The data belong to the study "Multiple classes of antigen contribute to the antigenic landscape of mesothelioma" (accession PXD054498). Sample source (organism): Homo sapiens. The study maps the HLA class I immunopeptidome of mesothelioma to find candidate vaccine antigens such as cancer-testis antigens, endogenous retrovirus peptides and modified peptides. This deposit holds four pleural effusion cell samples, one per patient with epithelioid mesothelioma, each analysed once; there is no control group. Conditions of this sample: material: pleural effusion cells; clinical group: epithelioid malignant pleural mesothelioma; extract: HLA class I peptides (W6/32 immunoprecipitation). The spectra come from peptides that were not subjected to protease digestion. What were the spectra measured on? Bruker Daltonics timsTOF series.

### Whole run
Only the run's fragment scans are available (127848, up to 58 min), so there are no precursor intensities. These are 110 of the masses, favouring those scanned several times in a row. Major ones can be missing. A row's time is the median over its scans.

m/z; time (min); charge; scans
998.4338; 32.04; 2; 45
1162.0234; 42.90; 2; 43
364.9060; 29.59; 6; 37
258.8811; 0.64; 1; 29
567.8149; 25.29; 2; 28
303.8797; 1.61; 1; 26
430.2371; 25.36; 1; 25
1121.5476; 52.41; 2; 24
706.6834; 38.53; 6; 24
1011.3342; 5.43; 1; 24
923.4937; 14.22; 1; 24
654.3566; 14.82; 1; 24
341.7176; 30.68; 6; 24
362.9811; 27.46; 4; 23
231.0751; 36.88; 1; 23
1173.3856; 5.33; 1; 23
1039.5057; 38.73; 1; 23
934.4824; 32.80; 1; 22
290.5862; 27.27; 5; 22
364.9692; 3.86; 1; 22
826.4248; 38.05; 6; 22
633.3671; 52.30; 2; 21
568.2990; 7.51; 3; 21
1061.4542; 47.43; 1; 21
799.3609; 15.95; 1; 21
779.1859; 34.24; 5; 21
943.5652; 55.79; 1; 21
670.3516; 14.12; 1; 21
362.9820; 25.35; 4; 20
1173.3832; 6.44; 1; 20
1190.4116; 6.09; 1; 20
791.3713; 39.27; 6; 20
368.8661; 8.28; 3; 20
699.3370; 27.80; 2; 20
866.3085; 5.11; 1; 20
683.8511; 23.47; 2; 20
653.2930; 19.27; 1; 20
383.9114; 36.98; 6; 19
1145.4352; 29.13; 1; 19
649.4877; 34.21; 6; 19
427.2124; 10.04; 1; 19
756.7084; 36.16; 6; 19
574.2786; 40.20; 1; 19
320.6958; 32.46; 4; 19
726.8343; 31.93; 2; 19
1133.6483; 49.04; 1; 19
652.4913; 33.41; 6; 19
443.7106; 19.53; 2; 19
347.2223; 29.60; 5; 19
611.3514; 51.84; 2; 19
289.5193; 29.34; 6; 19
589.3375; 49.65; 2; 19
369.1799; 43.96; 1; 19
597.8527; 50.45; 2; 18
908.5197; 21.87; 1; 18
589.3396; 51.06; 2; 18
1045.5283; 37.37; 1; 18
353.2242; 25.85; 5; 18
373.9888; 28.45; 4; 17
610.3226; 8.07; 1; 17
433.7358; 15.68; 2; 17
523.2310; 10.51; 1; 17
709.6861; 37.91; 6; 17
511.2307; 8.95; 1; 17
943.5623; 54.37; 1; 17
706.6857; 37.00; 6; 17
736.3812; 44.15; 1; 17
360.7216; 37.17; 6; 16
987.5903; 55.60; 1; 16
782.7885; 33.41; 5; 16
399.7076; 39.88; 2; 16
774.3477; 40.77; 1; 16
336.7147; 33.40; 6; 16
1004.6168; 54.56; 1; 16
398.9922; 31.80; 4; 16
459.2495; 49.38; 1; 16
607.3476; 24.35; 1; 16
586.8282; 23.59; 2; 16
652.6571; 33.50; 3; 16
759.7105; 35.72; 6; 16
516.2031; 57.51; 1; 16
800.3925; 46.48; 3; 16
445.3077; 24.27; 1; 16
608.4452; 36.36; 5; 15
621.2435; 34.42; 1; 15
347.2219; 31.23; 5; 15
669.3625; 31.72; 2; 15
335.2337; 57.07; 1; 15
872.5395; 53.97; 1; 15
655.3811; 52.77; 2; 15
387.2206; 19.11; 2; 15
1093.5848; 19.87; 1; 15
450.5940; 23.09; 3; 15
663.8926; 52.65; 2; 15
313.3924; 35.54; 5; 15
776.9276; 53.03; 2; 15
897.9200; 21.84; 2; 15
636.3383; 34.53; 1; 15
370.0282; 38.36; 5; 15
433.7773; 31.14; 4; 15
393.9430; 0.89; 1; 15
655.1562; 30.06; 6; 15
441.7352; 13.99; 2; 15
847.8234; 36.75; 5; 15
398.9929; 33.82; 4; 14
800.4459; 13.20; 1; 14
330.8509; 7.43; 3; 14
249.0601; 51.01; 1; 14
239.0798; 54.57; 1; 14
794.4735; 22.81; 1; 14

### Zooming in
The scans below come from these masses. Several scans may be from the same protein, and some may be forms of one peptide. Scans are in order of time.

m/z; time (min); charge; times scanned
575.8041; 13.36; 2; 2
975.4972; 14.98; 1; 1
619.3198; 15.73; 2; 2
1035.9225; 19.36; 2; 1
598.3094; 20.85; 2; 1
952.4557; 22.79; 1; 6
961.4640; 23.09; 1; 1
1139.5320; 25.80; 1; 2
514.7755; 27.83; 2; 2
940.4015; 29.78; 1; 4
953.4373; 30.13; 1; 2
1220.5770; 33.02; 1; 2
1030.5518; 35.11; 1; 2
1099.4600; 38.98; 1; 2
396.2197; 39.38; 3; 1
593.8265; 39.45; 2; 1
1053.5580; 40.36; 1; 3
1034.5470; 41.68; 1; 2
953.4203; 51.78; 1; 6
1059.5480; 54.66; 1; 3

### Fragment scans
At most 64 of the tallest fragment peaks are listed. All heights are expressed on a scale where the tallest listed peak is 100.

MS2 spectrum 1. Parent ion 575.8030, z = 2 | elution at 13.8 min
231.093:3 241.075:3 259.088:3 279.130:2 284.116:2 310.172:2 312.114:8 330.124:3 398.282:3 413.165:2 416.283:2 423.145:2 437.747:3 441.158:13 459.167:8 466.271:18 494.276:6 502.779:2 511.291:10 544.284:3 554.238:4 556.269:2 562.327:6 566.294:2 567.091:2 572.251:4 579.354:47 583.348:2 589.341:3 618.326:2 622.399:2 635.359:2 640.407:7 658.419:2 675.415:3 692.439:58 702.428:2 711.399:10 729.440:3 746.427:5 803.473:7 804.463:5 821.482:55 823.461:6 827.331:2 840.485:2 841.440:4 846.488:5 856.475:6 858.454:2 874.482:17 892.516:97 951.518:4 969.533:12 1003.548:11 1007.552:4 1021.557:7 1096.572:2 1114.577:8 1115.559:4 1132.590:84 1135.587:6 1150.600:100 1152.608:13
ID: EEAEIIRKY (0.99)
Protein: Poly [ADP-ribose] polymerase 1 (PARP1, P09874)
Peak annotations: 231.093 = a2 | 241.075 = b2-H2O | 259.088 = b2 | 310.172 = y2 | 312.114 = b3-H2O | 330.124 = b3 | 398.282 = internal-IRK | 437.747 = y7-H2O(2+) | 441.158 = b4-H2O | 459.167 = b4 | 466.271 = y3 | 502.779 = y8-NH3(2+) | 511.291 = y8(2+) | 554.238 = b5-H2O | 562.327 = y4-NH3 | 572.251 = b5 | 579.354 = y4 | 675.415 = y5-NH3 | 692.439 = y5 | 803.473 = y6-H2O | 804.463 = y6-NH3 | 821.482 = y6 | 841.440 = b7 | 892.516 = y7 | 951.518 = b8-H2O | 969.533 = b8 | 1003.548 = y8-H2O | 1021.557 = y8 | 1150.600 = precursor

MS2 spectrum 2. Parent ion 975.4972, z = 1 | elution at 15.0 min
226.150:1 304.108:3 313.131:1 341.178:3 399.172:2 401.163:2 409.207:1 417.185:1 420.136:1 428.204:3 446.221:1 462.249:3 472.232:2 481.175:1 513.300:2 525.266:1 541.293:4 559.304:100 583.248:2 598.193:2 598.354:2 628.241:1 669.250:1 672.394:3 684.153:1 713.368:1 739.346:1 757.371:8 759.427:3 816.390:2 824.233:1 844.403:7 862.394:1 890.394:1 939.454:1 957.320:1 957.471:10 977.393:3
ID: SESIPKDSL (0.99)
Protein: Poly [ADP-ribose] polymerase 1 (PARP1, P09874)
Peak annotations: 226.150 = internal-PK | 304.108 = b3 | 341.178 = internal-PKD | 399.172 = b4-H2O | 417.185 = b4 | 462.249 = y4 | 541.293 = y5-H2O | 559.304 = y5 | 672.394 = y6 | 739.346 = b7-H2O | 757.371 = b7 | 759.427 = y7 | 844.403 = b8 | 957.471 = precursor-H2O

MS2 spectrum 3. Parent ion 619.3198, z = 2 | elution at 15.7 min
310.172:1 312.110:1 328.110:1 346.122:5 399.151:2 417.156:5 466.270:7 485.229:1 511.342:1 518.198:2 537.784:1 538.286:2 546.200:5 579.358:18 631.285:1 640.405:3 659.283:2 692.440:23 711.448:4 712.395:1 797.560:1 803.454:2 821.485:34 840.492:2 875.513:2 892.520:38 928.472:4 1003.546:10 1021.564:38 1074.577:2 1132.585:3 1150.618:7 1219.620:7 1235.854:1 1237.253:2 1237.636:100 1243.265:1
Relative to scan 1, this peptide measures about 87.03 Da heavier. Shared peaks include that scan's y2, y3, y4, y5, y6, y7 and y8. Moved by the same mass: that scan's b2 to 346.122 (b3 here), b3 to 417.156 (b4 here), b4 to 546.200 (b5 here), b5 to 659.283 (b6 here), b7 to 928.472 (b8 here).
ID: SEEAEIIRKY (0.99)
Protein: Poly [ADP-ribose] polymerase 1 (PARP1, P09874)
Peak annotations: 310.172 = y2 | 328.110 = b3-H2O | 346.122 = b3 | 399.151 = b4-H2O | 417.156 = b4 | 466.270 = y3 | 518.198 = a5 | 546.200 = b5 | 579.358 = y4 | 631.285 = a6 | 659.283 = b6 | 692.440 = y5 | 803.454 = y6-H2O | 821.485 = y6 | 892.520 = y7 | 928.472 = b8 | 1003.546 = y8-H2O | 1021.564 = y8 | 1132.585 = y9-H2O | 1150.618 = y9 | 1237.636 = precursor

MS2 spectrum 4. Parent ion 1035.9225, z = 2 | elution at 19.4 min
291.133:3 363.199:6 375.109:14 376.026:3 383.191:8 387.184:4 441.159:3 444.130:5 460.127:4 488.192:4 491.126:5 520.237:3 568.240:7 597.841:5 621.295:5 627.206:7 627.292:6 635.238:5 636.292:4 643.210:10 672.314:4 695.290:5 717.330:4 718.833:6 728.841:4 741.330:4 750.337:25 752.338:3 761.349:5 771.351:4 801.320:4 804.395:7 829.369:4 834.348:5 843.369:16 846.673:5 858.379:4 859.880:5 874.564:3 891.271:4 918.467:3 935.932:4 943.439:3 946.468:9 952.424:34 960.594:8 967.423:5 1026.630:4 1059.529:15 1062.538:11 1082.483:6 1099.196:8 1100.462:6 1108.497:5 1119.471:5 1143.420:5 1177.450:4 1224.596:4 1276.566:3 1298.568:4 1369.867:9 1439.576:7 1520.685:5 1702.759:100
ID: unknown

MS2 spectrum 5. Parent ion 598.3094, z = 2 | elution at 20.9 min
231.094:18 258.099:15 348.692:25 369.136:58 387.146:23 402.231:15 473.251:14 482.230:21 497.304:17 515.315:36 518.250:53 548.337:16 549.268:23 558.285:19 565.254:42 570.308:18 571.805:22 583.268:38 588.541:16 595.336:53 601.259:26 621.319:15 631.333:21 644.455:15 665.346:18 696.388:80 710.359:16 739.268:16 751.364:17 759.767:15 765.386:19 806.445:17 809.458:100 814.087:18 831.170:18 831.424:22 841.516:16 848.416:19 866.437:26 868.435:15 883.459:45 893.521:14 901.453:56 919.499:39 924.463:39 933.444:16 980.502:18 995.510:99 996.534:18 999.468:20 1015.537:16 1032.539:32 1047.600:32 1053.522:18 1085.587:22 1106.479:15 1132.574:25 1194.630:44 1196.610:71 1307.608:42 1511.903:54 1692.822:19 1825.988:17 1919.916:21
ID: EEQLTAKTLY (0.90)
Protein: Extended synaptotagmin-1 (ESYT1, Q9BSJ8)
Peak annotations: 231.094 = a2 | 348.692 = y6(2+) | 369.136 = b3-H2O | 387.146 = b3 | 402.231 = internal-TAKT | 482.230 = b4-H2O | 583.268 = b5-H2O | 595.336 = y5 | 601.259 = b5 | 696.388 = y6 | 809.458 = y7 | 883.459 = b8-H2O | 901.453 = b8 | 919.499 = y8-H2O | 996.534 = b9-H2O

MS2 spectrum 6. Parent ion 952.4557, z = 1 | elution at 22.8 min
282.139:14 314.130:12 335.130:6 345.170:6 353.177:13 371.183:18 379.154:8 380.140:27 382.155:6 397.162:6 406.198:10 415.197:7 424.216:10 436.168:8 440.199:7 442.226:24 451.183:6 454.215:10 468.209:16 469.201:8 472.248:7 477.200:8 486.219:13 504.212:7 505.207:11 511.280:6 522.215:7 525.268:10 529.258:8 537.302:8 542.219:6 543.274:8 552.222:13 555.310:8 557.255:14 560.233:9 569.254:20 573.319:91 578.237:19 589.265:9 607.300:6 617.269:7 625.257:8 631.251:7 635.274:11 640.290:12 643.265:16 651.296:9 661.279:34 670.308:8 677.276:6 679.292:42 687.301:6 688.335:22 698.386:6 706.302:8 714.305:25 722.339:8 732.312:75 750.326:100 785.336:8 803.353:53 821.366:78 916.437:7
ID: TYDPTTAAI (0.99)
Protein: RNA-binding motif, single-stranded-interacting protein 1 (RBMS1, P29558)
Peak annotations: 314.130 = internal-DPT | 345.170 = internal-TTAA | 380.140 = b3 | 442.226 = internal-PTTAA | 477.200 = b4 | 555.310 = y6-H2O | 560.233 = b5-H2O | 573.319 = y6 | 578.237 = b5 | 651.296 = a6 | 661.279 = b6-H2O | 679.292 = b6 | 688.335 = y7 | 722.339 = a7 | 732.312 = b7-H2O | 750.326 = b7 | 803.353 = b8-H2O | 821.366 = b8

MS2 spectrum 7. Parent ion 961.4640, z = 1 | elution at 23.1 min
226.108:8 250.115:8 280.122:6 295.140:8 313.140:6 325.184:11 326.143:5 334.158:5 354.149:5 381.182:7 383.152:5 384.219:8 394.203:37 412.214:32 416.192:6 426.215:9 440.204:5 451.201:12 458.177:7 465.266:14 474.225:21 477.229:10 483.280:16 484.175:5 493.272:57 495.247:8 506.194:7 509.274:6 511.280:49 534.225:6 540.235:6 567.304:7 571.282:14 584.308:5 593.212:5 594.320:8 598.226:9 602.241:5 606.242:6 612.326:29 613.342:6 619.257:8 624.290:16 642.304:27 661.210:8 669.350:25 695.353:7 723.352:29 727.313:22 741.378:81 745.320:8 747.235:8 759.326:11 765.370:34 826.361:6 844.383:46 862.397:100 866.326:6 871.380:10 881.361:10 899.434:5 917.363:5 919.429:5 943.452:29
ID: VPQSVTECV (0.99)
Protein: Poly(rC)-binding protein 1 (PCBP1, Q15365)
Peak annotations: 325.184 = b3 | 384.219 = a4 | 394.203 = b4-H2O | 412.214 = b4 | 451.201 = y4 | 493.272 = b5-H2O | 511.280 = b5 | 594.320 = b6-H2O | 612.326 = b6 | 619.257 = y6-H2O | 642.304 = internal-PQSVTE | 723.352 = b7-H2O | 741.378 = b7 | 765.370 = y7 | 826.361 = b8-H2O | 844.383 = b8 | 862.397 = y8 | 943.452 = precursor-H2O

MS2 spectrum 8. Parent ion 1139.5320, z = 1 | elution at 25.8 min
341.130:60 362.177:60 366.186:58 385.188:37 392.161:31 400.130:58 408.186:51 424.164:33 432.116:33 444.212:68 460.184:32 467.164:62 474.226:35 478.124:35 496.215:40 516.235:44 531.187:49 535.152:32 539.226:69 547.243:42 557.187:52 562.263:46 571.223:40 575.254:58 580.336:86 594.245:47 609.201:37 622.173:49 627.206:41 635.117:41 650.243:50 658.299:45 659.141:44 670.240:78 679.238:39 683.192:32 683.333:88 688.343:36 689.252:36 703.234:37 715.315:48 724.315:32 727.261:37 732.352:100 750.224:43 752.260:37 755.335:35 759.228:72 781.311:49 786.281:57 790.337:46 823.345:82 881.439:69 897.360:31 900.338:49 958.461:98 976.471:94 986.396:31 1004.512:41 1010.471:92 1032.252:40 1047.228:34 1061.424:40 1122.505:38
ID: EELGFRPEY (0.99)
Protein: Poly [ADP-ribose] polymerase 1 (PARP1, P09874)
Peak annotations: 408.186 = y3 | 547.243 = y4-NH3 | 715.315 = b6-NH3 | 732.352 = b6 | 881.439 = y7 | 958.461 = b8 | 1010.471 = y8 | 1122.505 = precursor-NH3

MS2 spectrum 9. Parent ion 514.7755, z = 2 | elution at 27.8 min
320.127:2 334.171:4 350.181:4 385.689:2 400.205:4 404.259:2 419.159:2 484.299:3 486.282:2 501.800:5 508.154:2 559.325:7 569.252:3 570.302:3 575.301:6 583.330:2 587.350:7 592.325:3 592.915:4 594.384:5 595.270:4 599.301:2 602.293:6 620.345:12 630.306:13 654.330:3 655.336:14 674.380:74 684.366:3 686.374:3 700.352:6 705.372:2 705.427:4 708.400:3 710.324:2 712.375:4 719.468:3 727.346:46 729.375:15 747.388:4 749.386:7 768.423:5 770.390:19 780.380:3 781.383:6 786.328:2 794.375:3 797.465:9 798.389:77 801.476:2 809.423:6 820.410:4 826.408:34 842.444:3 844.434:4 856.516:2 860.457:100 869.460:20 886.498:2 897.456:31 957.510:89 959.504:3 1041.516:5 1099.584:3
ID: APWSREAVL (0.99)
Protein: Mitochondrial ribosome and complex I assembly factor AltMIEF1 (MIEF1, L0R8F8)
Peak annotations: 587.350 = y5 | 674.380 = y6 | 710.324 = b6-NH3 | 727.346 = b6 | 770.390 = a7 | 780.380 = b7-H2O | 798.389 = b7 | 842.444 = y7-H2O | 860.457 = y7 | 869.460 = a8 | 897.456 = b8 | 957.510 = y8

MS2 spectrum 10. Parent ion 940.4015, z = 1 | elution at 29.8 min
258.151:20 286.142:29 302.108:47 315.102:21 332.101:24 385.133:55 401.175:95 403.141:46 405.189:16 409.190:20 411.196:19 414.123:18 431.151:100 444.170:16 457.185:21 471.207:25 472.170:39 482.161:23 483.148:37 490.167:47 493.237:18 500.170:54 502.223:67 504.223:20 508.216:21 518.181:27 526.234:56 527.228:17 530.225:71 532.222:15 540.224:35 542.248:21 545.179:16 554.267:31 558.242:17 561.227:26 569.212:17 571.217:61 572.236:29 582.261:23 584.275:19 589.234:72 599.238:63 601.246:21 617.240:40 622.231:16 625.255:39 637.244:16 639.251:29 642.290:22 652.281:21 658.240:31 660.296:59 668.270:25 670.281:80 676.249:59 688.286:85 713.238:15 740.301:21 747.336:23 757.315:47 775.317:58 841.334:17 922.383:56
ID: VWDESASF (0.99)
Protein: Extended synaptotagmin-1 (ESYT1, Q9BSJ8)
Peak annotations: 258.151 = a2 | 286.142 = b2 | 332.101 = internal-DES | 401.175 = b3 | 403.141 = internal-DESA | 411.196 = y4 | 431.151 = internal-WDE | 502.223 = a4 | 518.181 = internal-WDES | 530.225 = b4 | 540.224 = y5 | 599.238 = b5-H2O | 617.240 = b5 | 637.244 = y6-H2O | 660.296 = a6 | 670.281 = b6-H2O | 688.286 = b6 | 757.315 = b7-H2O | 775.317 = b7 | 841.334 = y7 | 922.383 = precursor-H2O

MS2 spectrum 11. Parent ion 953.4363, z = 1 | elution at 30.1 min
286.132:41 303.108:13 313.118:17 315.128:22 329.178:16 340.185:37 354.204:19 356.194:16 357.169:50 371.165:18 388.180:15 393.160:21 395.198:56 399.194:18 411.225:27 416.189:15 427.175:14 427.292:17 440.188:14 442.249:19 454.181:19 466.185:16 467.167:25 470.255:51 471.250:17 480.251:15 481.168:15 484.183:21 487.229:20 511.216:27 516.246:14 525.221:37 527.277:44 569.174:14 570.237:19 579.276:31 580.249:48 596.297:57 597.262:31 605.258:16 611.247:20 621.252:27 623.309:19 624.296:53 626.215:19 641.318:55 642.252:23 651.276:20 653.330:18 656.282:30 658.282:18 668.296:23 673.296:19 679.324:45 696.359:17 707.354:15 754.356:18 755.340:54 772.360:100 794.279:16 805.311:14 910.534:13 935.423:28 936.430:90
ID: GEVALGNMY (0.99)
Protein: Poly [ADP-ribose] polymerase 1 (PARP1, P09874)
Peak annotations: 286.132 = b3 | 303.108 = internal-GNM | 313.118 = y2 | 329.178 = a4 | 356.194 = internal-ALGN | 357.169 = b4 | 416.189 = internal-LGNM | 467.167 = y4-NH3 | 470.255 = b5 | 471.250 = b5+i | 484.183 = y4 | 527.277 = b6 | 580.249 = y5-NH3 | 597.262 = y5 | 623.309 = b7-H2O | 624.296 = b7-NH3 | 641.318 = b7 | 651.276 = y6-NH3 | 668.296 = y6 | 754.356 = b8-H2O | 755.340 = b8-NH3 | 772.360 = b8 | 935.423 = precursor-H2O

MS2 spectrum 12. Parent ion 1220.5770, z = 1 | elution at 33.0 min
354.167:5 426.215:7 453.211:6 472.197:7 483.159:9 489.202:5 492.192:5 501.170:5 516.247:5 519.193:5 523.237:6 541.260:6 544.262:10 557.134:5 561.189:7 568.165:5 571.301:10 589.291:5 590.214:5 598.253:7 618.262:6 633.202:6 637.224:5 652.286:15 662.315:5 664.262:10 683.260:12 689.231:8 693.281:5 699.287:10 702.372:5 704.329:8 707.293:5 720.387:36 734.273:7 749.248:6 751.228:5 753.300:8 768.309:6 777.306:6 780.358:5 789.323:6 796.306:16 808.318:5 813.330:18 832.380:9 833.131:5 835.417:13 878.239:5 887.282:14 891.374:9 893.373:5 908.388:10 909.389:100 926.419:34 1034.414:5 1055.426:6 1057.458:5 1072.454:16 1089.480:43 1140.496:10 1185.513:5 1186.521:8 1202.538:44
ID: QEQDPTNLYI (0.99)
Protein: RNA-binding motif, single-stranded-interacting protein 1 (RBMS1, P29558) (or a close relative)
Peak annotations: 589.291 = internal-PTNLY | 598.253 = b5 | 699.287 = b6 | 702.372 = y6-H2O | 720.387 = y6 | 796.306 = b7-NH3 | 813.330 = b7 | 835.417 = y7 | 908.388 = b8-H2O | 909.389 = b8-NH3 | 926.419 = b8 | 1072.454 = b9-NH3 | 1089.480 = b9 | 1202.538 = precursor-H2O

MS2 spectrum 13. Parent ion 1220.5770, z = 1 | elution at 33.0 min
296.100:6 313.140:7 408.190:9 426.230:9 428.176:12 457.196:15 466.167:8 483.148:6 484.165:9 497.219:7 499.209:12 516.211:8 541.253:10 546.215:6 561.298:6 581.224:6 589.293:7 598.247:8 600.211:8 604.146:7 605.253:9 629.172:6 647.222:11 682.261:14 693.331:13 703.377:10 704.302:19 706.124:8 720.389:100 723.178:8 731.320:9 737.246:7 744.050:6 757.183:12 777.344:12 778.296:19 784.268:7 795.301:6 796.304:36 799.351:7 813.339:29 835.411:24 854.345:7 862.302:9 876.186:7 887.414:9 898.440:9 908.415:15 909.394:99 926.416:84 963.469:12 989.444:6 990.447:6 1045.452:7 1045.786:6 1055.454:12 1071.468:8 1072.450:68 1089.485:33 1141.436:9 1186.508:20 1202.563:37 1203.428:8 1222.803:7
Same precursor as scan 12 and at about the same time. Shared peaks include that scan's b5, b7, b8, b9, y6 and y7.
ID: QEQDPTNLYI (0.99)
Protein: RNA-binding motif, single-stranded-interacting protein 1 (RBMS1, P29558) (or a close relative)
Peak annotations: 426.230 = internal-PTNL | 428.176 = internal-DPTN | 581.224 = b5-NH3 | 589.293 = internal-PTNLY | 598.247 = b5 | 682.261 = b6-NH3 | 703.377 = y6-NH3 | 720.389 = y6 | 795.301 = b7-H2O | 796.304 = b7-NH3 | 813.339 = b7 | 835.411 = y7 | 908.415 = b8-H2O | 909.394 = b8-NH3 | 926.416 = b8 | 963.469 = y8 | 1071.468 = b9-H2O | 1072.450 = b9-NH3 | 1089.485 = b9 | 1202.563 = precursor-H2O

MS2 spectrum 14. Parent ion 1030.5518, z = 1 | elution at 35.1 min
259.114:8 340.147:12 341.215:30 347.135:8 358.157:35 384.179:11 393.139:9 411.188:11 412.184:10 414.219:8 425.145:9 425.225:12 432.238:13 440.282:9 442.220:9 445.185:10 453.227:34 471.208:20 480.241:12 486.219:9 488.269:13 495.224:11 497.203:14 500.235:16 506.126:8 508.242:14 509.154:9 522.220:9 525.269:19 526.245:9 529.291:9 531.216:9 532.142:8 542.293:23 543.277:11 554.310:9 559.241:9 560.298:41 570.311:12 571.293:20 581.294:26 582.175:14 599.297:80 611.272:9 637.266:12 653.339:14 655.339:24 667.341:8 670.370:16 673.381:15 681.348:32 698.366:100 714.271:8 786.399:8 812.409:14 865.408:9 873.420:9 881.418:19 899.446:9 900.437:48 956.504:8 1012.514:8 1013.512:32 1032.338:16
ID: EEVLQVNSL (0.90)
Protein: Extended synaptotagmin-1 (ESYT1, Q9BSJ8)
Peak annotations: 341.215 = internal-VLQ | 358.157 = b3 | 432.238 = y4 | 440.282 = internal-VLQV | 453.227 = b4-H2O | 542.293 = y5-H2O | 543.277 = y5-NH3 | 560.298 = y5 | 599.297 = b5 | 670.370 = a6 | 673.381 = y6 | 698.366 = b6 | 812.409 = b7 | 899.446 = b8 | 1012.514 = precursor-H2O | 1013.512 = precursor-NH3

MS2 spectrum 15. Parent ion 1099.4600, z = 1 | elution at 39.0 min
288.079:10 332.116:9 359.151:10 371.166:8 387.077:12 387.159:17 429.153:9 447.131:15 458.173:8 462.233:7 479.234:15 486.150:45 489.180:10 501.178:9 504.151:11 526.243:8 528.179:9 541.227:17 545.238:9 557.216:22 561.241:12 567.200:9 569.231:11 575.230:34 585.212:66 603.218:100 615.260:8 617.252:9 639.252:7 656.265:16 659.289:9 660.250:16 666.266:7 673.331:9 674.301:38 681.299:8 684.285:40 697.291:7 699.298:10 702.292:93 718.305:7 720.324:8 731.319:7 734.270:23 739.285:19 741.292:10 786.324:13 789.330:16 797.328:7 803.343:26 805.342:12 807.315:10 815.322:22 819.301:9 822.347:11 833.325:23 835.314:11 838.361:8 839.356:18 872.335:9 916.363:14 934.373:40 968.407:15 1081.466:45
ID: SEDDGVVMTF (0.99)
Protein: Protein AATF (AATF, Q9NY61)
Peak annotations: 288.079 = internal-DDG | 447.131 = b4 | 479.234 = y4-H2O | 504.151 = b5 | 575.230 = a6 | 585.212 = b6-H2O | 603.218 = b6 | 674.301 = a7 | 702.292 = b7 | 805.342 = a8 | 815.322 = b8-H2O | 833.325 = b8 | 916.363 = b9-H2O | 934.373 = b9

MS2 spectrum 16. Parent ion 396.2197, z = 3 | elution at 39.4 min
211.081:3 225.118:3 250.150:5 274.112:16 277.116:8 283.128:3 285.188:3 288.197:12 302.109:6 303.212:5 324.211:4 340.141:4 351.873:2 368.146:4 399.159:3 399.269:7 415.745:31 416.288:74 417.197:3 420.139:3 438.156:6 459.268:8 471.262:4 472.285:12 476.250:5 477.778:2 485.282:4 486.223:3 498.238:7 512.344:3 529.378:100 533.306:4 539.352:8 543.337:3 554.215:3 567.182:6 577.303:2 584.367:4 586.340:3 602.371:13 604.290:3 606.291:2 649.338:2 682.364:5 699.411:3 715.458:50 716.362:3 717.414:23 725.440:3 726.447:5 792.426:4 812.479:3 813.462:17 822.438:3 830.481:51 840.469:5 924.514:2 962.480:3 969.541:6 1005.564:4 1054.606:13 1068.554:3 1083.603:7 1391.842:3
ID: NEIDWLKRI (0.99)
Protein: Ubiquitin carboxyl-terminal hydrolase 9X (USP9X, Q93008)
Peak annotations: 274.112 = internal-DW-CO | 288.197 = y2 | 302.109 = internal-DW | 399.269 = y3-NH3 | 415.745 = y6(2+) | 416.288 = y3 | 472.285 = y7(2+) | 512.344 = y4-NH3 | 529.378 = y4 | 584.367 = internal-WLKR | 715.458 = y5 | 812.479 = y6-H2O | 813.462 = y6-NH3 | 830.481 = y6 | 1054.606 = y8-H2O

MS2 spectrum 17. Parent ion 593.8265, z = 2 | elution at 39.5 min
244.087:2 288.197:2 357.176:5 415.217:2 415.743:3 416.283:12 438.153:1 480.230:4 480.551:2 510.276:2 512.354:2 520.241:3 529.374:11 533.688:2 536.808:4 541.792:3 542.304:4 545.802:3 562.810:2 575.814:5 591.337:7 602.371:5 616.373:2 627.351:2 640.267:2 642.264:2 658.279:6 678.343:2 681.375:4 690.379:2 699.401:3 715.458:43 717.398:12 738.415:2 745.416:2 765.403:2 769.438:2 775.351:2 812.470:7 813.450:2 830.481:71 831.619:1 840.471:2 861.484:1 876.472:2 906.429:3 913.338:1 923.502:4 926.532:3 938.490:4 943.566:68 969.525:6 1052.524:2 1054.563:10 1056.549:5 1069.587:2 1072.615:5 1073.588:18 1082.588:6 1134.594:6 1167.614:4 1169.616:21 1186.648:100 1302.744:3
The same neutral mass as scan 16, in a different charge state and at about the same time. Recurring here: scan 16's y2, y3, y4, y5, y6 and y6(2+).
ID: NEIDWLKRI (0.99)
Protein: Ubiquitin carboxyl-terminal hydrolase 9X (USP9X, Q93008)
Peak annotations: 244.087 = b2 | 288.197 = y2 | 357.176 = b3 | 415.743 = y6(2+) | 416.283 = y3 | 512.354 = y4-NH3 | 529.374 = y4 | 536.808 = y8(2+) | 640.267 = b5-H2O | 658.279 = b5 | 715.458 = y5 | 812.470 = y6-H2O | 813.450 = y6-NH3 | 830.481 = y6 | 926.532 = y7-NH3 | 943.566 = y7 | 1072.615 = y8 | 1186.648 = precursor

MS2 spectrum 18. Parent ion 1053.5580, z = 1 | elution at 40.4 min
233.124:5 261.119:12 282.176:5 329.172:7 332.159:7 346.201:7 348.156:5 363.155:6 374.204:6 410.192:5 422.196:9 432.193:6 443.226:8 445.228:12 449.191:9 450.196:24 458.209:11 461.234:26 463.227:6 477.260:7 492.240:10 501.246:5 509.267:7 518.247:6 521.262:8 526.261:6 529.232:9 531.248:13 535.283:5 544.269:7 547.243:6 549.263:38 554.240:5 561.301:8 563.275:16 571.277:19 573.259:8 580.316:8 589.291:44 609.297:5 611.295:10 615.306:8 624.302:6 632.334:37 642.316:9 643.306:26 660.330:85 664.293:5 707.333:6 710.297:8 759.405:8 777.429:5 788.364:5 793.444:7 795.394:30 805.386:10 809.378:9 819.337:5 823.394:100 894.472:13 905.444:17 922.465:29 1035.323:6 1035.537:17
ID: PYISQAYVI (0.99)
Protein: Multifunctional procollagen lysine hydroxylase and glycosyltransferase LH3 (PLOD3, O60568)
Peak annotations: 233.124 = a2 | 261.119 = b2 | 374.204 = b3 | 443.226 = b4-H2O | 450.196 = internal-SQAY | 461.234 = b4 | 492.240 = internal-YISQ | 561.301 = a5 | 571.277 = b5-H2O | 589.291 = b5 | 632.334 = a6 | 642.316 = b6-H2O | 643.306 = b6-NH3 | 660.330 = b6 | 793.444 = y7 | 795.394 = a7 | 805.386 = b7-H2O | 823.394 = b7 | 894.472 = a8 | 905.444 = b8-NH3 | 922.465 = b8 | 1035.537 = precursor-H2O

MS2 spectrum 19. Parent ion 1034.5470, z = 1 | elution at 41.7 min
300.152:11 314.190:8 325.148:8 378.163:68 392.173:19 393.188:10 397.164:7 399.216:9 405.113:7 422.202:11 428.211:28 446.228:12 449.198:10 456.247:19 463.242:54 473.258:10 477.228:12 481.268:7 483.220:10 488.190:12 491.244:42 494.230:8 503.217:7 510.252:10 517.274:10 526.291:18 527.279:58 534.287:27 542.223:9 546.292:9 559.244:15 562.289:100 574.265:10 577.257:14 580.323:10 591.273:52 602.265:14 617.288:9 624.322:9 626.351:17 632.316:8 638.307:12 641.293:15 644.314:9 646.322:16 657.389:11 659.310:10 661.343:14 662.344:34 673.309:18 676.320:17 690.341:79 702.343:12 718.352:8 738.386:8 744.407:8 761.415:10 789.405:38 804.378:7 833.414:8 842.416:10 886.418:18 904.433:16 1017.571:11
ID: VYDIAQVNL (0.99)
Protein: Poly [ADP-ribose] polymerase 1 (PARP1, P09874)
Peak annotations: 300.152 = internal-DIA | 378.163 = b3 | 392.173 = internal-YDI | 428.211 = internal-DIAQ | 456.247 = y4-NH3 | 473.258 = y4 | 491.244 = b4 | 527.279 = y5-NH3 | 534.287 = a5 | 562.289 = b5 | 657.389 = y6 | 662.344 = a6 | 673.309 = b6-NH3 | 690.341 = b6 | 761.415 = a7 | 789.405 = b7 | 886.418 = b8-NH3

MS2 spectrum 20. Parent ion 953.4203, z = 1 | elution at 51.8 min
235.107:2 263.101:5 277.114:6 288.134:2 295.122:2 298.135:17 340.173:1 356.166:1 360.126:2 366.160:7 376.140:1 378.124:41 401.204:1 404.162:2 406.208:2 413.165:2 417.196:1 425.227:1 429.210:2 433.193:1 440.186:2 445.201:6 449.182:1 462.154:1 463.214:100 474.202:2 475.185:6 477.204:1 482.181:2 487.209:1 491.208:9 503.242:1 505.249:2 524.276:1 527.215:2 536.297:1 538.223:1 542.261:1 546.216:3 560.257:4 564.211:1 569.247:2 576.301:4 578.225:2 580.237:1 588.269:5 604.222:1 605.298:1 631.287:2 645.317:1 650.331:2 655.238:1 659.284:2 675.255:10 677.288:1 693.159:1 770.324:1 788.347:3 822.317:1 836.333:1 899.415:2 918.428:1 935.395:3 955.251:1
ID: DFDIPAEF (0.99)
Protein: Chloride intracellular channel protein 2 (CLIC2, O15247)
Peak annotations: 235.107 = a2 | 263.101 = b2 | 277.114 = y2-H2O | 295.122 = y2 | 298.135 = internal-PAE | 366.160 = y3 | 378.124 = b3 | 445.201 = y4-H2O | 463.214 = y4 | 491.208 = b4 | 560.257 = a5 | 576.301 = y5 | 588.269 = b5 | 659.284 = b6 | 770.324 = b7-H2O | 788.347 = b7 | 935.395 = precursor-H2O

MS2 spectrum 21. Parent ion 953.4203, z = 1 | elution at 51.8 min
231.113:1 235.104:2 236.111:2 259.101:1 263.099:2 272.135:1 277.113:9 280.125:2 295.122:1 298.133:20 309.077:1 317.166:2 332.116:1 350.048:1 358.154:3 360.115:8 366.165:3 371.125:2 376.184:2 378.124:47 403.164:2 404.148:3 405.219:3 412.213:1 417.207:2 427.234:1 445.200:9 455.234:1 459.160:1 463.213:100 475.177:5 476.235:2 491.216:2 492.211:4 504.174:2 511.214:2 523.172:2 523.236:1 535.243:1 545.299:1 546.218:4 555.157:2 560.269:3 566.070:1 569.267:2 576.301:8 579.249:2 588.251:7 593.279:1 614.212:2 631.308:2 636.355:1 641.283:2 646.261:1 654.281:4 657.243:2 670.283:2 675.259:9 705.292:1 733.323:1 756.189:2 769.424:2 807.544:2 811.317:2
Same precursor as scan 20 and at about the same time. Shared peaks include that scan's b2, b3, b4, y2, y3, y4 and y5.
ID: DFDIPAEF (0.99)
Protein: Chloride intracellular channel protein 2 (CLIC2, O15247)
Peak annotations: 235.104 = a2 | 263.099 = b2 | 277.113 = y2-H2O | 280.125 = internal-PAE-H2O | 295.122 = y2 | 298.133 = internal-PAE | 366.165 = y3 | 376.184 = internal-FDI | 378.124 = b3 | 445.200 = y4-H2O | 463.213 = y4 | 491.216 = b4 | 560.269 = a5 | 576.301 = y5 | 588.251 = b5 | 641.283 = b6-H2O

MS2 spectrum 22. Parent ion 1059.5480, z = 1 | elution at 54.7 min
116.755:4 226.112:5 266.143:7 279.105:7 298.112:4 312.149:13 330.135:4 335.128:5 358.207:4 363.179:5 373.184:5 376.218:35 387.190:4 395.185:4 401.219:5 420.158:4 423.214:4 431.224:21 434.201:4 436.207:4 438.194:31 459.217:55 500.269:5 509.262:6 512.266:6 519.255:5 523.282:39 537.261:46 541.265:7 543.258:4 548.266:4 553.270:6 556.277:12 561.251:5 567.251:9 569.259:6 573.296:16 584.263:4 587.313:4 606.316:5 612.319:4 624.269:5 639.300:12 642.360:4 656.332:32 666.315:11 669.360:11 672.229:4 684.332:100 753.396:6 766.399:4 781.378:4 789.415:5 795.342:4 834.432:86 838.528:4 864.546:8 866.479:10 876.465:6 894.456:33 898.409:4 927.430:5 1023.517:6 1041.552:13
ID: PQPDVFPLF (0.99)
Protein: Protein AATF (AATF, Q9NY61)
Peak annotations: 226.112 = b2 | 312.149 = internal-PDV | 358.207 = y3-H2O | 376.218 = y3 | 438.194 = b4 | 459.217 = internal-PDVF | 509.262 = a5 | 519.255 = b5-H2O | 523.282 = y4 | 537.261 = b5 | 556.277 = internal-PDVFP | 656.332 = a6 | 666.315 = b6-H2O | 669.360 = internal-PDVFPL | 684.332 = b6 | 781.378 = b7 | 834.432 = y7 | 876.465 = b8-H2O | 894.456 = b8

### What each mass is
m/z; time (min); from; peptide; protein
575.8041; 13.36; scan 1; EEAEIIRKY; PARP1
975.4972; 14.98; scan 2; SESIPKDSL; PARP1
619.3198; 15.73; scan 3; SEEAEIIRKY; PARP1
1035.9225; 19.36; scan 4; unassigned; -
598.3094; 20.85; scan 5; EEQLTAKTLY; ESYT1
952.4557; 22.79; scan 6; TYDPTTAAI; RBMS1
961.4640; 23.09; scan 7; VPQSVTECV; PCBP1
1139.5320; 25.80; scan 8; EELGFRPEY; PARP1
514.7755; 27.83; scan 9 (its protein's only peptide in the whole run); APWSREAVL; MIEF1 (rests on one peptide)
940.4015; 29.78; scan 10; VWDESASF; ESYT1
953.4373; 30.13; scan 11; GEVALGNMY; PARP1
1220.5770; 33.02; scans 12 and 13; QEQDPTNLYI; RBMS1 (or a close relative)
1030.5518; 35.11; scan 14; EEVLQVNSL; ESYT1
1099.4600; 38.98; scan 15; SEDDGVVMTF; AATF
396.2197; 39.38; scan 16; NEIDWLKRI; USP9X
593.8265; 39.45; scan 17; NEIDWLKRI; USP9X
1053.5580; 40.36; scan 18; PYISQAYVI; PLOD3
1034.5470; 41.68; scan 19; VYDIAQVNL; PARP1
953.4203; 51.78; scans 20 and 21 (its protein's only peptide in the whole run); DFDIPAEF; CLIC2 (rests on one peptide)
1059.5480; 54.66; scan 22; PQPDVFPLF; AATF

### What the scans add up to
- Scans 1, 2, 3, 8, 11 and 19: 6 peptides of Poly [ADP-ribose] polymerase 1 (PARP1, P09874). These scans cover residues 25-33, 168-176, 808-817, 922-930 and 991-999 of its 1014 residues.
- Scans 5, 10 and 14: 3 peptides of Extended synaptotagmin-1 (ESYT1, Q9BSJ8). These scans cover residues 112-121, 778-786 and 844-851 of its 1104 residues.
- Scans 6, 12 and 13: 2 peptides of RNA-binding motif, single-stranded-interacting protein 1 (RBMS1, P29558). These scans cover residues 136-145 and 258-266 of its 406 residues. 1 of the peptides could also come from a close relative.
- Scans 15 and 22: 2 peptides of Protein AATF (AATF, Q9NY61). These scans cover residues 203-212 and 255-263 of its 560 residues.